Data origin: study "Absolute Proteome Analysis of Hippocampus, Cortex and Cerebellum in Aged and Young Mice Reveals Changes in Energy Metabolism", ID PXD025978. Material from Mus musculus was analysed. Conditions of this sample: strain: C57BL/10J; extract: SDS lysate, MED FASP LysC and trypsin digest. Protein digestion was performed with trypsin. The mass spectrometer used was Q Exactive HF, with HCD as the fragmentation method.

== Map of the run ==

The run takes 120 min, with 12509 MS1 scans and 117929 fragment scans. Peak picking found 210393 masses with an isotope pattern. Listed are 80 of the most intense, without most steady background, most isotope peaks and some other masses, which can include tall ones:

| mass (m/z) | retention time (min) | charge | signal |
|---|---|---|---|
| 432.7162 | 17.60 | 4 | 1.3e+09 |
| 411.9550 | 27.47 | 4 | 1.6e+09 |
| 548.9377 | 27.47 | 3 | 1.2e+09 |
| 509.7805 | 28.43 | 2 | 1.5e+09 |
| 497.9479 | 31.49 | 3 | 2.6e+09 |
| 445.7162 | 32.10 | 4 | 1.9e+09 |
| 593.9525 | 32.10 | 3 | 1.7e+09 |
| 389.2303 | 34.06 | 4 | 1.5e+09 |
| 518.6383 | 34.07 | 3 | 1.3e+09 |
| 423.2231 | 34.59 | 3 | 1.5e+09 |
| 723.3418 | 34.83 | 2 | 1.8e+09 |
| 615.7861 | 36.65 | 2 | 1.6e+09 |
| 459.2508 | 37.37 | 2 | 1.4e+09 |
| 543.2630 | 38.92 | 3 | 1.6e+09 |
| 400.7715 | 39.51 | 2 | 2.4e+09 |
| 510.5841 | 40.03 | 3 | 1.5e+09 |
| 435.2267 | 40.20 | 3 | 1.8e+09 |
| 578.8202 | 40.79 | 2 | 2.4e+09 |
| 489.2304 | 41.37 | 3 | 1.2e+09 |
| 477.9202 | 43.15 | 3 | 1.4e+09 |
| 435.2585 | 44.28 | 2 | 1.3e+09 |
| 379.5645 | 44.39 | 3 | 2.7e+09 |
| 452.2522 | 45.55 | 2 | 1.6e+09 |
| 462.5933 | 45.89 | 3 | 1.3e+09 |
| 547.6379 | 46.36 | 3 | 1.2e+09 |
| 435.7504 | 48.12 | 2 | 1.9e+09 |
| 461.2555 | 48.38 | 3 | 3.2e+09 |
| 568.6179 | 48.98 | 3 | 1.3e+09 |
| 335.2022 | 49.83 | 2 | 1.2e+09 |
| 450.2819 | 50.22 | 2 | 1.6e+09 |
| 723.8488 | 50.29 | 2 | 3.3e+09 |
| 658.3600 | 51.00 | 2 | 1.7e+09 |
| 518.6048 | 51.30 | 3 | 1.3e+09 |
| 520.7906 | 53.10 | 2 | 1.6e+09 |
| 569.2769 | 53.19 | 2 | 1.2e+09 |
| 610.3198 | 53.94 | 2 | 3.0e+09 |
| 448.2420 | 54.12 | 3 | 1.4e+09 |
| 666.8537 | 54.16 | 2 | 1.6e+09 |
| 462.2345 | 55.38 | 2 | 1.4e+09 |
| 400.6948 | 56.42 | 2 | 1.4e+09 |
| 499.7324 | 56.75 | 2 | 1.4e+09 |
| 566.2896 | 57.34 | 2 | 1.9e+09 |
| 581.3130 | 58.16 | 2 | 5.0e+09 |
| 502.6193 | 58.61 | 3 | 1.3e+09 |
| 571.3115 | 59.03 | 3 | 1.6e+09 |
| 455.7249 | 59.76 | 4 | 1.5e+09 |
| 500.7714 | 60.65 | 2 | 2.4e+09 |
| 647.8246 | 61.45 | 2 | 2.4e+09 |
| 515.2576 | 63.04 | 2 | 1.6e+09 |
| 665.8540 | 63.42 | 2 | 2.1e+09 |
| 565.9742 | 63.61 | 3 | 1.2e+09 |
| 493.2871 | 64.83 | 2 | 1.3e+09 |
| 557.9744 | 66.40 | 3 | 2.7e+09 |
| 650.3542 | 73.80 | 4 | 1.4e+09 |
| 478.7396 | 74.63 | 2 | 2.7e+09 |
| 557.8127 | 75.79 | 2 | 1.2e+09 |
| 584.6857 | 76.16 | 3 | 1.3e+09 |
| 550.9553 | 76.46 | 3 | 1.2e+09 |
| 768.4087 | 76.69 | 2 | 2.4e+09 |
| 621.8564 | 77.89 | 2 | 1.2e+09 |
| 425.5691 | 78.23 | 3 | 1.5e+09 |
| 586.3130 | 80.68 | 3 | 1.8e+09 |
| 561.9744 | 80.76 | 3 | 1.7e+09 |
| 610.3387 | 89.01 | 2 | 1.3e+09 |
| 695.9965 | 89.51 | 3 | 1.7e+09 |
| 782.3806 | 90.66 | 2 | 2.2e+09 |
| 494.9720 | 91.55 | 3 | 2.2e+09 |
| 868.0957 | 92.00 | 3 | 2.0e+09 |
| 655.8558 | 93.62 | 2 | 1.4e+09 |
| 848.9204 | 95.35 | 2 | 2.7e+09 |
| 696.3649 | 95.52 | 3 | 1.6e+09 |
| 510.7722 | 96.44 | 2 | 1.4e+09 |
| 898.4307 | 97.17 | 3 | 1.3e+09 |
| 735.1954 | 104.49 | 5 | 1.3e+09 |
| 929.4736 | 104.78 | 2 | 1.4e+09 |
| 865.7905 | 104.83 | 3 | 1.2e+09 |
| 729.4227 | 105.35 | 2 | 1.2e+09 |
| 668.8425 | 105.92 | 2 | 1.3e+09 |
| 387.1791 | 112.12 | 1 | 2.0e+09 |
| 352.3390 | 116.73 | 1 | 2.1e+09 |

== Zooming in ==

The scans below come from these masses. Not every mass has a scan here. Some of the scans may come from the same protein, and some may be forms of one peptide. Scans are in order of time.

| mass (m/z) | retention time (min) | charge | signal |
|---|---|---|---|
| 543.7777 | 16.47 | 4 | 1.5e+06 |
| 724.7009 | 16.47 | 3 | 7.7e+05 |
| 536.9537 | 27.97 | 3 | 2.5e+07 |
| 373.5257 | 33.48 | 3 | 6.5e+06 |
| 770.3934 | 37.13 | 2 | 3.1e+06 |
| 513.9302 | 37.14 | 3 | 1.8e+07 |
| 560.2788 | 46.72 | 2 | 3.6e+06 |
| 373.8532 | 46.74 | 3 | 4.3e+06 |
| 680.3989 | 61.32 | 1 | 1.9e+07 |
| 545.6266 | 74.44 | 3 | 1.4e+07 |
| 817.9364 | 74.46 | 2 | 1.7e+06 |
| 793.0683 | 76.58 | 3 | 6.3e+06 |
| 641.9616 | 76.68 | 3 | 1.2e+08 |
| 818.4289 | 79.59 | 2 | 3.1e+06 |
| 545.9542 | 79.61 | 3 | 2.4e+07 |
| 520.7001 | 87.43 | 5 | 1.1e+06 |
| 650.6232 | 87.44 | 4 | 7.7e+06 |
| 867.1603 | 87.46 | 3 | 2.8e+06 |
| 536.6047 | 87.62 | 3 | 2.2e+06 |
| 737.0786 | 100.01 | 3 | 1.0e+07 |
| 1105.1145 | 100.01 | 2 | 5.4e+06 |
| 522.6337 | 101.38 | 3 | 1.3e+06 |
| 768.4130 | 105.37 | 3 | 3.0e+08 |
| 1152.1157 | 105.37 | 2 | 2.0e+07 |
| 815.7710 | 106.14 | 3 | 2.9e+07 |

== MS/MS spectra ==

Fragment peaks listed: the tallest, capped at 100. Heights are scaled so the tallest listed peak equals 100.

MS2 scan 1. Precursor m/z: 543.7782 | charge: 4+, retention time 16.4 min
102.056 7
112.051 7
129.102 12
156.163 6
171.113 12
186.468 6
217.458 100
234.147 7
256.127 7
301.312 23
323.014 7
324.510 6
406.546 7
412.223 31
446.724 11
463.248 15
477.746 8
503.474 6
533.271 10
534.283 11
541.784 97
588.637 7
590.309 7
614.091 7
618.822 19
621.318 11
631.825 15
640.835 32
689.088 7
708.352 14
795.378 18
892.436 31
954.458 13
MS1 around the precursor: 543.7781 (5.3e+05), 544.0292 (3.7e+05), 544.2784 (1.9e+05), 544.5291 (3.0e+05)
Best match: KPETEAARAQPTPSSSATQSK
Match confidence: firm
Could also be: nothing close
Fragment assignments:
Imm-E	102.056
y1-18	129.102
y2	234.147
y9(2+)	446.724
y4	463.248
b9(2+)	477.746
b10-17(2+)	533.271
y5	534.283
b10(2+)	541.784
b11(2+)	590.309
y6	621.318
b12-18(2+)	631.825
b12(2+)	640.835
y7	708.352
y8	795.378
y9	892.436

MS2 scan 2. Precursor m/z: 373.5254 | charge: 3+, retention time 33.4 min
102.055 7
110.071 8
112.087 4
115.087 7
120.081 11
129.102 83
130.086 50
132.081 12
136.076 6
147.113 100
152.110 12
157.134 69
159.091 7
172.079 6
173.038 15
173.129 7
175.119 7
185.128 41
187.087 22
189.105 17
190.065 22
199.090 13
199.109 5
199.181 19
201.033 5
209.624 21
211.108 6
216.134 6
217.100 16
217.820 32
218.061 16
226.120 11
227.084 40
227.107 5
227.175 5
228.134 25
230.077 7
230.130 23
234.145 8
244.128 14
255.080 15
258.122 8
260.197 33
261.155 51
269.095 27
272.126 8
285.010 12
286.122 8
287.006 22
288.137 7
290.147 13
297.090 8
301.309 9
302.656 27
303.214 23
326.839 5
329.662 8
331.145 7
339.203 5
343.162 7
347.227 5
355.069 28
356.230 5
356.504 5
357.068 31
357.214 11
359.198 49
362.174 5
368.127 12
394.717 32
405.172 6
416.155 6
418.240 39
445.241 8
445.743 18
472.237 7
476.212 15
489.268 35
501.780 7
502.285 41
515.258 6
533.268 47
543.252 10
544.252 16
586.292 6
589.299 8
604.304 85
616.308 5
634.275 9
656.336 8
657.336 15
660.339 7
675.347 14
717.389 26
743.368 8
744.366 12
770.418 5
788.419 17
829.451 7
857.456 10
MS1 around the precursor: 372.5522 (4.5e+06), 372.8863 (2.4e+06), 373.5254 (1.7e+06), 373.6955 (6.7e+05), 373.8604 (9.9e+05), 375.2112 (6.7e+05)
Best match: NCLALADDRK
Match confidence: firm
Could also be: nothing close
Fragment assignments:
Imm-R-17	112.087
y1-18	129.102
y1-17	130.086
y1	147.113
y2(2+)	152.110
a2	190.065
b2-17	201.033
y3(2+)	209.624
b2	218.061
internal-CLA	288.137
y5(2+)	302.656
y2	303.214
b3	331.145
y6(2+)	359.198
y7(2+)	394.717
y3	418.240
y4-18	515.258
y4	533.268
y5	604.304
y6	717.389
y7-18	770.418
y7	788.419

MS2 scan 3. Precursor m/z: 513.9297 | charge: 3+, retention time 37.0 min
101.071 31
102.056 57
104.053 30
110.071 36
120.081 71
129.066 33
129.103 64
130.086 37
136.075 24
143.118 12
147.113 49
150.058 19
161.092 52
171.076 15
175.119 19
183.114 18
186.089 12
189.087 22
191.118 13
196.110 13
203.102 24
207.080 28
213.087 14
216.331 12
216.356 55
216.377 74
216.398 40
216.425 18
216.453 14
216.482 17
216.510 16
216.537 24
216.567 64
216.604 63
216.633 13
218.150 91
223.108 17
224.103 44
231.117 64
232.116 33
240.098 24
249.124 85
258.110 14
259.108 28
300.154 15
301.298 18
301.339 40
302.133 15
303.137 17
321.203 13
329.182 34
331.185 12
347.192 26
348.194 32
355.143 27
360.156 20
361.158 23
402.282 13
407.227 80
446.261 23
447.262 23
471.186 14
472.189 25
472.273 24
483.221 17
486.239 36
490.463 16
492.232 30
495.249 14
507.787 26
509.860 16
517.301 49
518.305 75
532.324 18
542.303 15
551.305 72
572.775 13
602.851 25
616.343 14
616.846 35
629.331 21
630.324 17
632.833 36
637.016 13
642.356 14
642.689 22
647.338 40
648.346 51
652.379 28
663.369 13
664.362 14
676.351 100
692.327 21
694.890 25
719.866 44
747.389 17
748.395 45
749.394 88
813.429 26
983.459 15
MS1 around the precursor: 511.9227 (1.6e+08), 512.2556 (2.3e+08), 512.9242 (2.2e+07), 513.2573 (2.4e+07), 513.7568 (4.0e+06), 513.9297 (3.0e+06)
Best match: TSSYSALSEPSRVR
Match confidence: firm
Could also be: nothing close
Fragment assignments:
Imm-E	102.056
Imm-Y	136.075
a2	161.092
b2-18	171.076
y1	175.119
b2	189.087
b3-18	258.110
y8(2+)	472.273
y9(2+)	507.787
y10-18(2+)	542.303
y10(2+)	551.305
y11(2+)	632.833
y12(2+)	676.351
b7-18	692.327
y13(2+)	719.866
y7-17	813.429

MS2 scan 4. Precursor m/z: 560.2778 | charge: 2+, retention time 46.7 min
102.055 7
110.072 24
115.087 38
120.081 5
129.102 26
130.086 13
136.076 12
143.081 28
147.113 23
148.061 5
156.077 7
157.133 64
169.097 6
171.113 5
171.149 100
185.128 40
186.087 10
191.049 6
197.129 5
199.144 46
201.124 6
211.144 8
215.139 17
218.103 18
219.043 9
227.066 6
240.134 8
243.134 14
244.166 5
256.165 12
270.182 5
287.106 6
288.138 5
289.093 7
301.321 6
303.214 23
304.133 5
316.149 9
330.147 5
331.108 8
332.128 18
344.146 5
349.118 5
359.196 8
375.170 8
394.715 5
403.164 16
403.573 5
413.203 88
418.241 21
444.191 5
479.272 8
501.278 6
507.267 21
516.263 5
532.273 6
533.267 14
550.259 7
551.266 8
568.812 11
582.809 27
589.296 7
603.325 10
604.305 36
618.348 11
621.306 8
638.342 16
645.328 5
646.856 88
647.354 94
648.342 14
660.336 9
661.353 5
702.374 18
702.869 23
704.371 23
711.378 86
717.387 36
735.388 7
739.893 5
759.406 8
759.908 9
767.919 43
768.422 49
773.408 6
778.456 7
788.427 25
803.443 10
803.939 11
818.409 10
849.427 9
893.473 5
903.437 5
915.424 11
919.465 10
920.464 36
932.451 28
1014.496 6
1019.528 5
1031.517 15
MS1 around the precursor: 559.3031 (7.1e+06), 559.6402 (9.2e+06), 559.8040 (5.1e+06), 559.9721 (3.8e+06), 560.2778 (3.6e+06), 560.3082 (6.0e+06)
Relative to scan 2, this peptide measures about 0.99 Da heavier. Recurring here: that scan's y2, y3, y4, y5, y6, y6(2+), y7 and y7(2+). Shifted by that mass: scan 2's b2 to 219.043, b3 to 332.128.
Best match: N(deam)CLALADDRK
Match confidence: firm
Could also be: nothing close
Fragment assignments:
y1-18	129.102
y1-17	130.086
y1	147.113
a2	191.049
b2	219.043
y2	303.214
a3	304.133
b3	332.128
y6(2+)	359.196
a4	375.170
y7(2+)	394.715
b4	403.164
y3	418.241
y4	533.267
precursor-18(2+)	551.266
y5	604.305
y6	717.387
y7	788.427

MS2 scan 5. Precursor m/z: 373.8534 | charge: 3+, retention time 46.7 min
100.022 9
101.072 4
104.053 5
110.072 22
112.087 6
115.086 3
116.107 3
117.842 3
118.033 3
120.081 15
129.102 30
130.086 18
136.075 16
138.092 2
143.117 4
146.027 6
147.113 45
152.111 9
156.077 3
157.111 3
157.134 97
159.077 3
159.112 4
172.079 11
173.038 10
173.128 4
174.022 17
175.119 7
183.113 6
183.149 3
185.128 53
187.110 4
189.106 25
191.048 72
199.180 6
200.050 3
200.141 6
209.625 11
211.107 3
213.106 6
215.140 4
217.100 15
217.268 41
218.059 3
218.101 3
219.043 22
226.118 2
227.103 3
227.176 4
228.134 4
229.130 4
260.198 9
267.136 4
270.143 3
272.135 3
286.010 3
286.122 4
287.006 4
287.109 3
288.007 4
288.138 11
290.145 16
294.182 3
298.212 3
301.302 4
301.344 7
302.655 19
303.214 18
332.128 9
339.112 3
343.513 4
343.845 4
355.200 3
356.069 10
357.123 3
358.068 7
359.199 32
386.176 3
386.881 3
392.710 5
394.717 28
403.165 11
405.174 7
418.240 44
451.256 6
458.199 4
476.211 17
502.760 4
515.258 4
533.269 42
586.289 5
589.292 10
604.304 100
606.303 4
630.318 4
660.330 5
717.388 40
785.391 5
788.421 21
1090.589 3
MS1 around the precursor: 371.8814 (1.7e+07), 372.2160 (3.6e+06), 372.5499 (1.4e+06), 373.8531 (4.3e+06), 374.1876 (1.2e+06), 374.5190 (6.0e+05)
Same neutral mass as scan 4, in a different charge state and at about the same time. Recurring here: scan 4's y2, y3, y4, y5, y6, y6(2+), y7 and y7(2+).
Best match: N(deam)CLALADDRK
Match confidence: firm
Could also be: nothing close
Fragment assignments:
Imm-R-17	112.087
y1-18	129.102
y1-17	130.086
y1	147.113
y2(2+)	152.111
internal-LA-28	157.134
internal-LA	185.128
internal-CL-28	189.106
a2	191.048
y3(2+)	209.625
internal-CL	217.100
b2	219.043
y4(2+)	267.136
internal-DR	272.135
internal-CLA	288.138
internal-LAL	298.212
y5(2+)	302.655
y2	303.214
b3	332.128
y6(2+)	359.199
y7(2+)	394.717
b4	403.165
y3	418.240
y8(2+)	451.256
internal-ADDR	458.199
y9(2+)	502.760
y4-18	515.258
y4	533.269
y5-18	586.289
y5	604.304
y6	717.388
y7	788.421

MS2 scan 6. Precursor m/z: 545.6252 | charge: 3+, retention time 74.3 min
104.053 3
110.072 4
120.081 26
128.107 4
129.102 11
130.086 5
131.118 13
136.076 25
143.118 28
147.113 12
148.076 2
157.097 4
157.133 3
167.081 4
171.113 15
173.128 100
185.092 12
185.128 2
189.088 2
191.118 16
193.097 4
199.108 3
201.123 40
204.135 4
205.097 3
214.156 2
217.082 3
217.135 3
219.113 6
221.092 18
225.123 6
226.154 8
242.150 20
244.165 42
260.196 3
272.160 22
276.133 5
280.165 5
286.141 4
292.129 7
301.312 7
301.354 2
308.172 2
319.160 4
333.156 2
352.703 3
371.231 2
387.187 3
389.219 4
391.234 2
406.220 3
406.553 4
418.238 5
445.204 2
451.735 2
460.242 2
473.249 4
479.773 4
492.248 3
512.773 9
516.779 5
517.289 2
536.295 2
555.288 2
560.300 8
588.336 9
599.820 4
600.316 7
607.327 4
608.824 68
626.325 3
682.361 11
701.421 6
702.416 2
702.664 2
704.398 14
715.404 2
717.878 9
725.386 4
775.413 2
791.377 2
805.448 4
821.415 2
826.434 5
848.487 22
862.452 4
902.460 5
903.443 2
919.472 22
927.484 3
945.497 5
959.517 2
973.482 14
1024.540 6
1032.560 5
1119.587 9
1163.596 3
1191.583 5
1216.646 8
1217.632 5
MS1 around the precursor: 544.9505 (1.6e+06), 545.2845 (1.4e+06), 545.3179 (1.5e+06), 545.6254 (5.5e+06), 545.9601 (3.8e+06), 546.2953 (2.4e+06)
Best match: SIAFPSIGSGRNGFPK
Match confidence: firm
Could also be: nothing close
Fragment assignments:
Imm-F	120.081
y1-18	129.102
y1-17	130.086
y1	147.113
internal-PS-28	157.097
internal-IA-28	157.133
internal-PS-18	167.081
a2	173.128
internal-PS	185.092
internal-IA	185.128
internal-AF-28	191.118
b2	201.123
internal-GF	205.097
internal-AF	219.113
y2-18	226.154
y2	244.165
b3	272.160
y3	391.234
y9(2+)	460.242
y10(2+)	516.779
y11(2+)	560.300
y12-18(2+)	599.820
y12-17(2+)	600.316
y12(2+)	608.824
y13(2+)	682.361
y14(2+)	717.878
y7	775.413
y8	862.452
y9	919.472
y10	1032.560
y11	1119.587
y12	1216.646
Probably co-isolated: GLDTPAFELK (2+), giving b2 171.113, y2 260.196, b3 286.141, b4 387.187, y6 704.398, y7 805.448

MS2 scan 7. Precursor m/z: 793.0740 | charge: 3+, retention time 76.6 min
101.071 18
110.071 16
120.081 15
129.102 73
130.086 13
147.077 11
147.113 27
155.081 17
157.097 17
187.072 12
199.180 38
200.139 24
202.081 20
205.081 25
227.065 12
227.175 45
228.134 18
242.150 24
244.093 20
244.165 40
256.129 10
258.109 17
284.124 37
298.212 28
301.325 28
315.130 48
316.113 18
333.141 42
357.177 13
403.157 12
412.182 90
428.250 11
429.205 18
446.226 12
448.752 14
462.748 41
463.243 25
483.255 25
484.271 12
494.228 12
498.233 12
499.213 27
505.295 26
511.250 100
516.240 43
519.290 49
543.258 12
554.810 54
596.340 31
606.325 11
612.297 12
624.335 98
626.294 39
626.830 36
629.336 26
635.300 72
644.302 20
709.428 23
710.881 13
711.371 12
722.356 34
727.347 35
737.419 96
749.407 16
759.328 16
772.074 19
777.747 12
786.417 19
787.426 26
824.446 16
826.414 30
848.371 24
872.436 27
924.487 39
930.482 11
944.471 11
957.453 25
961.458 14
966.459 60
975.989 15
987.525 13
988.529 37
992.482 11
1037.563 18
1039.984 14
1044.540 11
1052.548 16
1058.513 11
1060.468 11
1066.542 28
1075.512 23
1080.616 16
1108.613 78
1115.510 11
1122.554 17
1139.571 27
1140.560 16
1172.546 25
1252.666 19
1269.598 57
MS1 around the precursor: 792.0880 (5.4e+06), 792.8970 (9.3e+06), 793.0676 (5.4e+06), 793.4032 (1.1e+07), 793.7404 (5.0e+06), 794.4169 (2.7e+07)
Best match: SSTELLRHLAPGGTMVTYGGMAK
Match confidence: firm
Could also be: nothing close
Fragment assignments:
Imm-H	110.071
y1-18	129.102
y1-17	130.086
a2	147.077
y1	147.113
y2-18	200.139
b3-18	258.109
b8(2+)	462.748
b9(2+)	519.290
internal-PGGTMV	543.258
b10(2+)	554.810
y6	626.294
y13(2+)	635.300
b14(2+)	710.881
y7	727.347
b7	787.426
y8	826.414
b8	924.487
y18(2+)	930.482
y9	957.453
b9	1037.563
y10	1058.513
a10	1080.616
b10	1108.613
y11	1115.510
y12	1172.546
y13	1269.598

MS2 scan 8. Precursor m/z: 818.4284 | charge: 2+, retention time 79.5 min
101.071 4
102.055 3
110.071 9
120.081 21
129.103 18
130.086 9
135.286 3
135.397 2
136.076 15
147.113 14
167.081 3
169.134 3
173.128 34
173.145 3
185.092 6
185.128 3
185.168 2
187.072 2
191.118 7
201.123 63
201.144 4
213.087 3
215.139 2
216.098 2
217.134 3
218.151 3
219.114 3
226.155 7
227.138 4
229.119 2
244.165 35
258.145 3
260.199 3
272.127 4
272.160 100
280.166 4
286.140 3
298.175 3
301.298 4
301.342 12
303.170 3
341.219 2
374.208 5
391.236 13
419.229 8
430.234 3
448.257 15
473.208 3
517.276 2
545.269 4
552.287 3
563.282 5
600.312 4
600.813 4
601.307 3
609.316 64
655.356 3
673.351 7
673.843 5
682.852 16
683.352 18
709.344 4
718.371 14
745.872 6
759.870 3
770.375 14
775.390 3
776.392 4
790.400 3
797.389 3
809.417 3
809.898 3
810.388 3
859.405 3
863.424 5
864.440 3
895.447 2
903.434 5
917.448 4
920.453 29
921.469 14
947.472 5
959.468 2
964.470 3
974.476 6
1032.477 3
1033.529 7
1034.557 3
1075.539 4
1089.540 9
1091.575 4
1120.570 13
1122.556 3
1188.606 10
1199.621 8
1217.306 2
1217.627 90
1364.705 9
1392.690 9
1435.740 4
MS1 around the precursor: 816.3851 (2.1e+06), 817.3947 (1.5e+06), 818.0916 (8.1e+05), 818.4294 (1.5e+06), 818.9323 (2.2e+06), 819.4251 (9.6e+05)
Against scan 6, this peptide measures about 0.99 Da heavier. Shared peaks include that scan's b2, b3, y1, y2 and y3. Moved by the same mass, divided by the ion's charge: scan 6's y9 to 920.453, y10 to 1033.529, y10(2+) to 517.276, y11 to 1120.570, y12 to 1217.627.
Best match: SIAFPSIGSGRN(deam)GFPK
Match confidence: firm
Could also be: nothing close
Fragment assignments:
Imm-F	120.081
y1-18	129.103
y1-17	130.086
y1	147.113
internal-PS-18	167.081
a2	173.128
internal-PS	185.092
internal-IA	185.128
internal-AF-28	191.118
b2	201.123
internal-AF	219.114
y2-18	226.155
y2-17	227.138
y2	244.165
internal-SIG	258.145
b3	272.160
internal-PSI-18	280.166
internal-PSI	298.175
y3-17	374.208
y3	391.236
b4	419.229
y4	448.257
y10(2+)	517.276
y5	563.282
y12-18(2+)	600.312
y12-18(2+) iso1	600.813
y12(2+)	609.316
y13-18(2+)	673.843
y13(2+)	682.852
y13(2+) iso1	683.352
y14(2+)	718.371
precursor-18(2+)	809.417
y9-17	903.434
y9	920.453
y10	1033.529
y11	1120.570
b12	1188.606
y12-18	1199.621
y12	1217.627
y13	1364.705
b14	1392.690
y14	1435.740

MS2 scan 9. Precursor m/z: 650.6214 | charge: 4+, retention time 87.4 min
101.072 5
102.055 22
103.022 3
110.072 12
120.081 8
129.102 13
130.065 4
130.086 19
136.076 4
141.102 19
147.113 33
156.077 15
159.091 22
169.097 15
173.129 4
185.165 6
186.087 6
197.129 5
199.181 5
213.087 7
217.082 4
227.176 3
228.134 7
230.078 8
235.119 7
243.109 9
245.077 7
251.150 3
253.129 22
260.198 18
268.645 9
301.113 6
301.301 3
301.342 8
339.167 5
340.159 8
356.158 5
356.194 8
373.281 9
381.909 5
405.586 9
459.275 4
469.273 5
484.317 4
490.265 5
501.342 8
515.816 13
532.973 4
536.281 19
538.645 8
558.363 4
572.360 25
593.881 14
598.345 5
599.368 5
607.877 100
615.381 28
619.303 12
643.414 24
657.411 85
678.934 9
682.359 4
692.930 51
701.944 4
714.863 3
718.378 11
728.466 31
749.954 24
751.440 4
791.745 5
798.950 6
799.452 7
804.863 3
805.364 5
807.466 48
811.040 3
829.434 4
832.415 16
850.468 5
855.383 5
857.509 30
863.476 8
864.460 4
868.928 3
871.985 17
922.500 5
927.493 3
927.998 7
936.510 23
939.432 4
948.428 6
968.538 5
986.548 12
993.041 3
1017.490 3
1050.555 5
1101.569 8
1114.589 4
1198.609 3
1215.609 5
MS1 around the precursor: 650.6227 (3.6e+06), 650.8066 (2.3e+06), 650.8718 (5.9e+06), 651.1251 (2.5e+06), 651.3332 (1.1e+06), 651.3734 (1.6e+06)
Best match: GRVTPRHILLAVANDEELNQLLK
Match confidence: firm
Could also be: nothing close
Fragment assignments:
Imm-Q	101.072
Imm-E	102.055
Imm-H	110.072
y1-18	129.102
y1-17	130.086
y1	147.113
internal-AN	186.087
internal-IL-28	199.181
internal-DE-28	217.082
internal-IL	227.176
internal-LN	228.134
internal-ND	230.078
internal-NQ	243.109
internal-DE	245.077
internal-HI	251.150
y2	260.198
internal-AND	301.113
internal-LNQ	356.194
y3	373.281
b10(3+)	381.909
b11(3+)	405.586
b8(2+)	459.275
internal-LNQL	469.273
y4-17	484.317
y4	501.342
b9(2+)	515.816
b15(3+)	538.645
b10(2+)	572.360
b11-17(2+)	599.368
b11(2+)	607.877
y5	615.381
b12(2+)	657.411
b13(2+)	692.930
y6	728.466
b14(2+)	749.954
b15-17(2+)	798.950
b15-17(2+) iso1	799.452
b15(2+)	807.466
y7	857.509
b16-17(2+)	863.476
b16(2+)	871.985
b17-18(2+)	927.493
b17-17(2+)	927.998
b17(2+)	936.510
y8-18	968.538
y8	986.548
b18(2+)	993.041
y9	1101.569
y10	1215.609

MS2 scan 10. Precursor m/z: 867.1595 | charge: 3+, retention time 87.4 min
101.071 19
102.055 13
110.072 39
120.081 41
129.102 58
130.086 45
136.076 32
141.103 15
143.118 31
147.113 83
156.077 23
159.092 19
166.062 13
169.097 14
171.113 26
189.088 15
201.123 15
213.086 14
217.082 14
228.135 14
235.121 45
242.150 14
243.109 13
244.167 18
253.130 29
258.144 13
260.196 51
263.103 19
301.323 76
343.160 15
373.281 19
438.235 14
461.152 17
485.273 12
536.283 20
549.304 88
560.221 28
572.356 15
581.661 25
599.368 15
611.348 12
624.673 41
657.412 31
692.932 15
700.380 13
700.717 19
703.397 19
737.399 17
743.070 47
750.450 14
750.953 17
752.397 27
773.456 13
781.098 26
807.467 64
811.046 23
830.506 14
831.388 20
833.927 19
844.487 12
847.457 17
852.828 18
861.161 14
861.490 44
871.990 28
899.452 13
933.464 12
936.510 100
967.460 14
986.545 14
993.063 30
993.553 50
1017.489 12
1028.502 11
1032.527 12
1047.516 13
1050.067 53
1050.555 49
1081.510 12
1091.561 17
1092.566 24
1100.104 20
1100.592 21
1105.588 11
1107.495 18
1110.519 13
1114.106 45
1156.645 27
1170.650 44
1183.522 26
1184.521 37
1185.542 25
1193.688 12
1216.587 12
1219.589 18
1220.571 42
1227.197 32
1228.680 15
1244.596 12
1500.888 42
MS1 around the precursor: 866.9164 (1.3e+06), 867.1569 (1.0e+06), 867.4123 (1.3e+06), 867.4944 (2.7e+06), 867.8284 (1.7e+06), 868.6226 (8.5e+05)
Same neutral mass as scan 9, in a different charge state and at about the same time. The peaks in common include that scan's b15(2+), b16(2+), b17(2+), b18(2+), y1, y2, y3 and y8.
Best match: GRVTPRHILLAVANDEELNQLLK
Match confidence: firm
Could also be: nothing close
Fragment assignments:
Imm-Q	101.071
Imm-E	102.055
Imm-H	110.072
y1-18	129.102
y1-17	130.086
y1	147.113
internal-AVA	242.150
y2	260.196
y3	373.281
y8-17(2+)	485.273
b10(2+)	572.356
b11-17(2+)	599.368
b12(2+)	657.412
b13(2+)	692.932
b15(2+)	807.467
precursor-18(3+)	861.161
precursor-17(3+)	861.490
b16(2+)	871.990
b17(2+)	936.510
y8	986.545
b18(2+)	993.063
b19(2+)	1050.067
b20-17(2+)	1105.588
b20(2+)	1114.106
b21(2+)	1170.650
y21(2+)	1193.688
b22(2+)	1227.197

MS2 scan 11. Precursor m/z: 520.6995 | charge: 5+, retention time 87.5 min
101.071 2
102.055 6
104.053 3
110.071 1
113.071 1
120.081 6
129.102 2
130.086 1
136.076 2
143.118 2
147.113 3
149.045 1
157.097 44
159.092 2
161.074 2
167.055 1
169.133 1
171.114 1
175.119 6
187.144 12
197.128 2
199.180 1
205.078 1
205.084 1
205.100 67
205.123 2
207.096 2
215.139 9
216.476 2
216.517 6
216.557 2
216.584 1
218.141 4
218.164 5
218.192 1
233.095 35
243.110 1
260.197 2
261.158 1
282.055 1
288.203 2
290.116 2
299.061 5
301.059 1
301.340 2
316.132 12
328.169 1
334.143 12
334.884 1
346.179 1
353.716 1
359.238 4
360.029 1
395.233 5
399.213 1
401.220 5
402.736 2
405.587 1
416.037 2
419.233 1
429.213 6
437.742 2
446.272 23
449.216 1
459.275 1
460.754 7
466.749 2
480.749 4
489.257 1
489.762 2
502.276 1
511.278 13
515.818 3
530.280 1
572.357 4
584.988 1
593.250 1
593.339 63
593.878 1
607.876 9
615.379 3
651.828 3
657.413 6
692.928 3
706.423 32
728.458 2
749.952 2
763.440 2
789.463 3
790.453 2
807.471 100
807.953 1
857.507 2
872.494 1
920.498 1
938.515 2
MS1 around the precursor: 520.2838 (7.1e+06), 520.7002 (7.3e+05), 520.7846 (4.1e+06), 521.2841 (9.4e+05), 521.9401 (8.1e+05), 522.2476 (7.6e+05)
Same neutral mass as scan 10, in a different charge state and at about the same time. Shared peaks include scan 10's b10(2+), b12(2+), b13(2+), b15(2+), y1 and y2.
Best match: GRVTPRHILLAVANDEELNQLLK
Match confidence: firm
Could also be: nothing close
Fragment assignments:
Imm-Q	101.071
Imm-E	102.055
Imm-H	110.071
y1-18	129.102
y1-17	130.086
y1	147.113
y3(2+)	187.144
y2	260.197
b7(2+)	402.736
b11(3+)	405.587
b8(2+)	459.275
b9(2+)	515.818
b10(2+)	572.357
b11(2+)	607.876
y5	615.379
b12(2+)	657.413
b13(2+)	692.928
y6	728.458
b14(2+)	749.952
b15(2+)	807.471
y7	857.507
Probably co-isolated: TMTLFSALR (2+), giving y1 175.119, b2 233.095, y2 288.203, b3 334.143, y3 359.238, y4 446.272, y5 593.339, y6 706.423, y8 938.515

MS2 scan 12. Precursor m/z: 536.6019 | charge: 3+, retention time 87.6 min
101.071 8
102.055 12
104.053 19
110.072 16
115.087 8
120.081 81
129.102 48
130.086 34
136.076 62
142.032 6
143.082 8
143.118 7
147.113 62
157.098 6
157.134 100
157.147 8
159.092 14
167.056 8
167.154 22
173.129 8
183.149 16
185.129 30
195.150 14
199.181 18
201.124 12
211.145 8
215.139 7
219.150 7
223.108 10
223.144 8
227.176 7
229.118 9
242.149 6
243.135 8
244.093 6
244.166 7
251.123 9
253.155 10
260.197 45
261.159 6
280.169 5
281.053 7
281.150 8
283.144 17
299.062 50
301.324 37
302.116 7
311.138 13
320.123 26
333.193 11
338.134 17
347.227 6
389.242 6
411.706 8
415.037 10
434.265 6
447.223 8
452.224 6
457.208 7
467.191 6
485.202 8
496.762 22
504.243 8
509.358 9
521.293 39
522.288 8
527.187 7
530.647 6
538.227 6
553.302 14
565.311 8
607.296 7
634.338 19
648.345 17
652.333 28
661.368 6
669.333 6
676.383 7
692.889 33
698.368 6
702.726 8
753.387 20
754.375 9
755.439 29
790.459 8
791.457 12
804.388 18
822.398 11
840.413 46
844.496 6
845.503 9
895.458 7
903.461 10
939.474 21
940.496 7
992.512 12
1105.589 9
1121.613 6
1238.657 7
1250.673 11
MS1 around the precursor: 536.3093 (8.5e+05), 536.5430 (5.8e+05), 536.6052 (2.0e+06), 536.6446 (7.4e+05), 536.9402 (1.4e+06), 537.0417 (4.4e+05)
Best match: AISSYFVSTMSSSIK
Match confidence: firm
Could also be: nothing close
Fragment assignments:
Imm-M	104.053
Imm-F	120.081
y1-18	129.102
y1-17	130.086
Imm-Y	136.076
y1	147.113
a2	157.134
internal-IS-28	173.129
b2	185.129
internal-IS	201.124
a3	244.166
y2	260.197
internal-YF-28	283.144
internal-YF	311.138
internal-SSY-18	320.123
internal-SSY	338.134
y3	347.227
y8-18(2+)	411.706
y4	434.265
internal-SSYF	485.202
b5-18	504.243
y5	521.293
y6	652.333
b6	669.333
y7	753.387
y8-18	822.398
y8	840.413
y9	939.474

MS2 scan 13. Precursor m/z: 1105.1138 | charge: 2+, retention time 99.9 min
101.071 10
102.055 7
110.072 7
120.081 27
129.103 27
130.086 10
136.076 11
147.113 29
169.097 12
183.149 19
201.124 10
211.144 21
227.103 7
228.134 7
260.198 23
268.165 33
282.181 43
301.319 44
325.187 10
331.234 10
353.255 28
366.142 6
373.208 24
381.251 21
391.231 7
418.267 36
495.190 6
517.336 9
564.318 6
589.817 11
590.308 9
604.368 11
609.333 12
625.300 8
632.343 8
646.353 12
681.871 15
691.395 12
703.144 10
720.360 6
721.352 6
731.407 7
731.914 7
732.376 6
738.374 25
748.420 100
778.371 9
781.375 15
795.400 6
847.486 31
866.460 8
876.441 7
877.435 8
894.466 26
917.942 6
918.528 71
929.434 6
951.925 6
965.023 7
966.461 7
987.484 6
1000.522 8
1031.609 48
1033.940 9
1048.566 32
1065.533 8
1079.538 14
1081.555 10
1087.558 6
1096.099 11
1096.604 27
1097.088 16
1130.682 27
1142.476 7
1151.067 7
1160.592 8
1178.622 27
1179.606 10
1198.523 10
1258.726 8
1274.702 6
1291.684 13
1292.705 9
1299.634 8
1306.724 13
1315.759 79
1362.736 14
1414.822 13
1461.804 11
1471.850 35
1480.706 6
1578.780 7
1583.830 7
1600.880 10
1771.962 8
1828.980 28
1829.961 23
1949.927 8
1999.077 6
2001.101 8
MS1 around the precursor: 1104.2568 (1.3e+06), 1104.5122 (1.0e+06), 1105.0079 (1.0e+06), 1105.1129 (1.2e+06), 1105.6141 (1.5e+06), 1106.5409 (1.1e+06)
Best match: LPAVGGNEGVGQVIAVGSSVSALK
Match confidence: firm
Could also be: nothing close
Fragment assignments:
Imm-Q	101.071
Imm-E	102.055
y1-18	129.103
y1-17	130.086
y1	147.113
internal-PA	169.097
a2	183.149
b2	211.144
internal-QV	228.134
y2	260.198
internal-PAV	268.165
b3	282.181
internal-PAVG	325.187
y3	331.234
a4	353.255
b4	381.251
y4	418.267
y5	517.336
y6	604.368
b7	609.333
y7	691.395
b8-18	720.360
b8-17	721.352
b8	738.374
y8	748.420
b9-17	778.371
b9	795.400
y9	847.486
b10-18	876.441
b10-17	877.435
b10	894.466
y10	918.528
y11	1031.609
y23(2+)	1048.566
b12	1079.538
precursor-18(2+)	1096.099
precursor-17(2+)	1096.604
y12	1130.682
b13-18	1160.592
b13	1178.622
y13	1258.726
b14	1291.684
y14	1315.759
b15	1362.736
y15	1414.822
b16	1461.804
y16	1471.850
y17	1600.880
y19	1771.962
y20	1828.980
y22	1999.077

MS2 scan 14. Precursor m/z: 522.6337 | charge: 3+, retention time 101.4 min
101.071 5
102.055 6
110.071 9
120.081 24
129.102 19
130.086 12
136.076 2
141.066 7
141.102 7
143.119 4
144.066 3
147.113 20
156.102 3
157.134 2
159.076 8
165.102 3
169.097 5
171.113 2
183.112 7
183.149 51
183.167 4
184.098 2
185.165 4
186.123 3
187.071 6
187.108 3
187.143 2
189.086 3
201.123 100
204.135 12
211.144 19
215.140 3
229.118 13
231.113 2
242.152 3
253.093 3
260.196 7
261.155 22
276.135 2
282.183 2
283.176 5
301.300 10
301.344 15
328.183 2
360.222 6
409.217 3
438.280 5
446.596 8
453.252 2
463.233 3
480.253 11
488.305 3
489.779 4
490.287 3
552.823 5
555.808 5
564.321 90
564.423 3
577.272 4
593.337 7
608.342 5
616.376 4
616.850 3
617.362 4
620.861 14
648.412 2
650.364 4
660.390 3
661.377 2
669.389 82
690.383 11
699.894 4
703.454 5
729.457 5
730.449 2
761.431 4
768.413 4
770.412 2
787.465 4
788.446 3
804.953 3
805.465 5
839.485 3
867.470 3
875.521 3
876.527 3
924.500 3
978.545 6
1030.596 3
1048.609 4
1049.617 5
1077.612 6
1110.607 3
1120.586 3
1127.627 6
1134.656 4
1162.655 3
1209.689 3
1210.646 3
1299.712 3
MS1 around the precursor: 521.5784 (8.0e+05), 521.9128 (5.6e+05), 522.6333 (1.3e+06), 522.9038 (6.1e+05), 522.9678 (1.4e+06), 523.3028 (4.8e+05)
Best match: DLPLPRLALNCVGGK
Match confidence: firm
Could also be: nothing close
Fragment assignments:
y1-18	129.102
y1-17	130.086
y1	147.113
internal-LP-28	183.149
y2-18	186.123
y2-17	187.108
a2	201.123
y2	204.135
internal-LP	211.144
b2	229.118
y3	261.155
y4	360.222
internal-PRLA	438.280
y13(3+)	446.596
y5	463.233
y11-17(2+)	555.808
y11(2+)	564.321
y6	577.272
y12(2+)	620.861
y13(2+)	669.389
b8	876.527
y11-17	1110.607
y11	1127.627
Probably co-isolated: AVTHAIPALQPIVHDLFVLRGTNK (5+), giving b2 171.113, b4 409.217, b5 480.253, b6 593.337, b8 761.431, y10 1162.655, y11 1299.712

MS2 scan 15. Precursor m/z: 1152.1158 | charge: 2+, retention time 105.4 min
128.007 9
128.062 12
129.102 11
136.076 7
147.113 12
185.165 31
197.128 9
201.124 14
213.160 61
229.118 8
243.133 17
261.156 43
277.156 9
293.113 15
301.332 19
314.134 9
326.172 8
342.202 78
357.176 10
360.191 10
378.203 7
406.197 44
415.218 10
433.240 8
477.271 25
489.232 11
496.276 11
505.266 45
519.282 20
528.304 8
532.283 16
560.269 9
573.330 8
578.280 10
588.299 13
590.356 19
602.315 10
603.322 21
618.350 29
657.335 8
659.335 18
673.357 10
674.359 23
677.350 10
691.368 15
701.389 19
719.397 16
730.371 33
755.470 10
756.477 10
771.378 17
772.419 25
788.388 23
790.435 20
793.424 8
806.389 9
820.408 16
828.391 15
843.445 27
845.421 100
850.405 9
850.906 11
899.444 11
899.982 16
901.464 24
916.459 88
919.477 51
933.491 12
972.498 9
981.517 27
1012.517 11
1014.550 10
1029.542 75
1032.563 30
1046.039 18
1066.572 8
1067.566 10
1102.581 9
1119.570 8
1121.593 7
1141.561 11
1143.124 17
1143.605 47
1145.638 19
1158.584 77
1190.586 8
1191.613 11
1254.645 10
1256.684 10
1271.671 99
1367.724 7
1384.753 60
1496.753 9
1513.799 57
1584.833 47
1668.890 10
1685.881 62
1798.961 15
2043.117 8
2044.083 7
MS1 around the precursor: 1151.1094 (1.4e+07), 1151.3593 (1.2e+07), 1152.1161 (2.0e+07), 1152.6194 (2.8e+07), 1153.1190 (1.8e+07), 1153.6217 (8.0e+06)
Best match: VLEYLTAEILELAGNAARDNK
Match confidence: firm
Could also be: nothing close
Fragment assignments:
y1-18	129.102
Imm-Y	136.076
y1	147.113
a2	185.165
b2	213.160
internal-LE	243.133
y2	261.156
internal-YL	277.156
internal-EY	293.113
b3	342.202
internal-YLT-18	360.191
internal-YLT	378.203
internal-LEY	406.197
internal-LTAE	415.218
a4	477.271
b4	505.266
internal-LEYL	519.282
y4	532.283
a5	590.356
y5	603.322
b5	618.350
y6-17	657.335
y6	674.359
b6-18	701.389
b6	719.397
y7-17	771.378
b7-18	772.419
b7	790.435
y8-17	828.391
y16(2+)	843.445
y8	845.421
y17(2+)	899.982
b8-18	901.464
y9	916.459
b8	919.477
y18(2+)	981.517
y10-17	1012.517
b9-18	1014.550
y10	1029.542
b9	1032.563
y19(2+)	1046.039
y20(2+)	1102.581
y11-17	1141.561
precursor-17(2+)	1143.605
b10	1145.638
y11	1158.584
y12-17	1254.645
b11-18	1256.684
y12	1271.671
y13-17	1367.724
y13	1384.753
y14	1513.799
y15	1584.833
y16	1685.881
y17	1798.961

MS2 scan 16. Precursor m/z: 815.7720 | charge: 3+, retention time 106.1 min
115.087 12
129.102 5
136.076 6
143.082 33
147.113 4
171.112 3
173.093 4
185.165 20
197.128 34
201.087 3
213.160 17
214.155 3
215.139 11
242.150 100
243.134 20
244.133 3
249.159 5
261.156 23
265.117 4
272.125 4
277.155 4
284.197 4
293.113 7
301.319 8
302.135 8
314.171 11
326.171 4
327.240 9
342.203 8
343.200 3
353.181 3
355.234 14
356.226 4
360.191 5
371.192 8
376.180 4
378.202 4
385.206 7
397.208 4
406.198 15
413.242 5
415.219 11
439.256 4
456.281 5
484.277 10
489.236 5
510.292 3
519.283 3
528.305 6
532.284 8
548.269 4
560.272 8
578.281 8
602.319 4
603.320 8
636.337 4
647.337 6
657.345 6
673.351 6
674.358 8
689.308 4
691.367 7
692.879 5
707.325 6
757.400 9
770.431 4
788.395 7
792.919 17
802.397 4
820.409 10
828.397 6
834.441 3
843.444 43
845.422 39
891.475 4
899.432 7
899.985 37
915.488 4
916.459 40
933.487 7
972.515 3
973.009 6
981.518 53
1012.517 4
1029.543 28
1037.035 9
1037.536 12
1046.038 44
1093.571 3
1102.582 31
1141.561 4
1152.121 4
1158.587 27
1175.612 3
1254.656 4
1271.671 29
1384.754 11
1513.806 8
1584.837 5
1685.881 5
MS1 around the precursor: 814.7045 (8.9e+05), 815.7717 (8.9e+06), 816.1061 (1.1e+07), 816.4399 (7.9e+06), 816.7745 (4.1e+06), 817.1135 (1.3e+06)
Compared with scan 15, this peptide measures about 142.08 Da heavier. Recurring here: that scan's y14, y15, y16, y16(2+), y17(2+), y18(2+), y19(2+) and y20(2+). Moved by the same mass: that scan's b2 to 355.234 (b4 here), b3 to 484.277 (b5 here), b4 to 647.337 (b6 here).
Best match: AAVLEYLTAEILELAGNAARDNK
Match confidence: firm
Could also be: nothing close
Fragment assignments:
a2	115.087
y1-18	129.102
Imm-Y	136.076
b2	143.082
y1	147.113
internal-AV	171.112
internal-TA	173.093
internal-VL-28	185.165
internal-LT-18	197.128
internal-AE	201.087
internal-VL	213.160
a3	214.155
internal-LT	215.139
b3	242.150
internal-LE	243.134
internal-YL-28	249.159
y2	261.156
internal-EY-28	265.117
internal-YL	277.155
internal-AVL	284.197
internal-EY	293.113
internal-TAE	302.135
internal-AEI	314.171
a4	327.240
internal-VLE	342.203
b4	355.234
internal-YLT-18	360.191
internal-ELAG	371.192
y3	376.180
internal-YLT	378.202
internal-LEY	406.198
internal-AVLE	413.242
internal-LTAE	415.219
a5	456.281
b5	484.277
internal-LEYL	519.283
y4	532.284
y5	603.320
y12(2+)	636.337
b6	647.337
y6	674.358
y13(2+)	692.879
y14(2+)	757.400
y7	788.395
y15(2+)	792.919
y8-17	828.397
y16-18(2+)	834.441
y16(2+)	843.444
y8	845.422
y17-17(2+)	891.475
y9-17	899.432
y17(2+)	899.985
y9	916.459
y18-18(2+)	972.515
y18-17(2+)	973.009
y18(2+)	981.518
y10-17	1012.517
y10	1029.543
y19-18(2+)	1037.035
y19-18(2+) iso1	1037.536
y19(2+)	1046.038
y20-18(2+)	1093.571
y20(2+)	1102.582
y11-17	1141.561
y21(2+)	1152.121
y11	1158.587
y12	1271.671
y13	1384.754
y14	1513.806
y15	1584.837
y16	1685.881

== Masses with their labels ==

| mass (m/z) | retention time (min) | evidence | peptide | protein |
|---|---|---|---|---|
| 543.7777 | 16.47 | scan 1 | KPETEAARAQPTPSSSATQSK | Wdr5 |
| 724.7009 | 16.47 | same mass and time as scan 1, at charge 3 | KPETEAARAQPTPSSSATQSK | Wdr5 |
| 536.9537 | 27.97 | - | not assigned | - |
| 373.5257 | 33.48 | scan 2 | NCLALADDRK | Macroh2a1 |
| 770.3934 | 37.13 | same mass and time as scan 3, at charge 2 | TSSYSALSEPSRVR | Mecr |
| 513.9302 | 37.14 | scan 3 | TSSYSALSEPSRVR | Mecr |
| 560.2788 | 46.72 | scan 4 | N(deam)CLALADDRK | Macroh2a1 |
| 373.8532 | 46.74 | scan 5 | N(deam)CLALADDRK | Macroh2a1 |
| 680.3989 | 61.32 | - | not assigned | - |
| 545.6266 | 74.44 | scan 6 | SIAFPSIGSGRNGFPK | Macroh2a1 |
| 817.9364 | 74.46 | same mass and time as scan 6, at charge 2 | SIAFPSIGSGRNGFPK | Macroh2a1 |
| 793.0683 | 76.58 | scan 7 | SSTELLRHLAPGGTMVTYGGMAK | Mecr |
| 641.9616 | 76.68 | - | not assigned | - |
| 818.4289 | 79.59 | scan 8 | SIAFPSIGSGRN(deam)GFPK | Macroh2a1 |
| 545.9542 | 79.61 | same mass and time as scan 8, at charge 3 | SIAFPSIGSGRN(deam)GFPK | Macroh2a1 |
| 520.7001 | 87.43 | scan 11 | GRVTPRHILLAVANDEELNQLLK | Macroh2a1 |
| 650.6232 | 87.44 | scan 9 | GRVTPRHILLAVANDEELNQLLK | Macroh2a1 |
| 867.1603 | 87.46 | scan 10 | GRVTPRHILLAVANDEELNQLLK | Macroh2a1 |
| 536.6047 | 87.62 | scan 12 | AISSYFVSTMSSSIK | Macroh2a1 |
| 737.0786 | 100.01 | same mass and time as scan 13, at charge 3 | LPAVGGNEGVGQVIAVGSSVSALK | Mecr |
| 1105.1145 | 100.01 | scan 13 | LPAVGGNEGVGQVIAVGSSVSALK | Mecr |
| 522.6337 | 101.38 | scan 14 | DLPLPRLALNCVGGK | Mecr |
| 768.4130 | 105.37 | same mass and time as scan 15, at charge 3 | VLEYLTAEILELAGNAARDNK | Macroh2a1 (or a close relative) |
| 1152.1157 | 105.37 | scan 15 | VLEYLTAEILELAGNAARDNK | Macroh2a1 (or a close relative) |
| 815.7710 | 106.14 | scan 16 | AAVLEYLTAEILELAGNAARDNK | Macroh2a1 (or a close relative) |

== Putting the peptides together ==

- Scans 2, 4, 5, 6, 8, 9, 10, 11, 12, 15 and 16: 6 peptides of Core histone macro-H2A.1 (Macroh2a1, Q9QZQ8). These scans cover residues 50-72, 74-96, 293-302, 305-320 and 330-344 of its 369 residues. 2 of the peptides could also come from a close relative.
- Scans 3, 7, 13 and 14: 4 peptides of Enoyl-[acyl-carrier-protein] reductase, mitochondrial (Mecr, Q9DCS3). These scans cover residues 31-44, 100-123 and 253-290 of its 373 residues.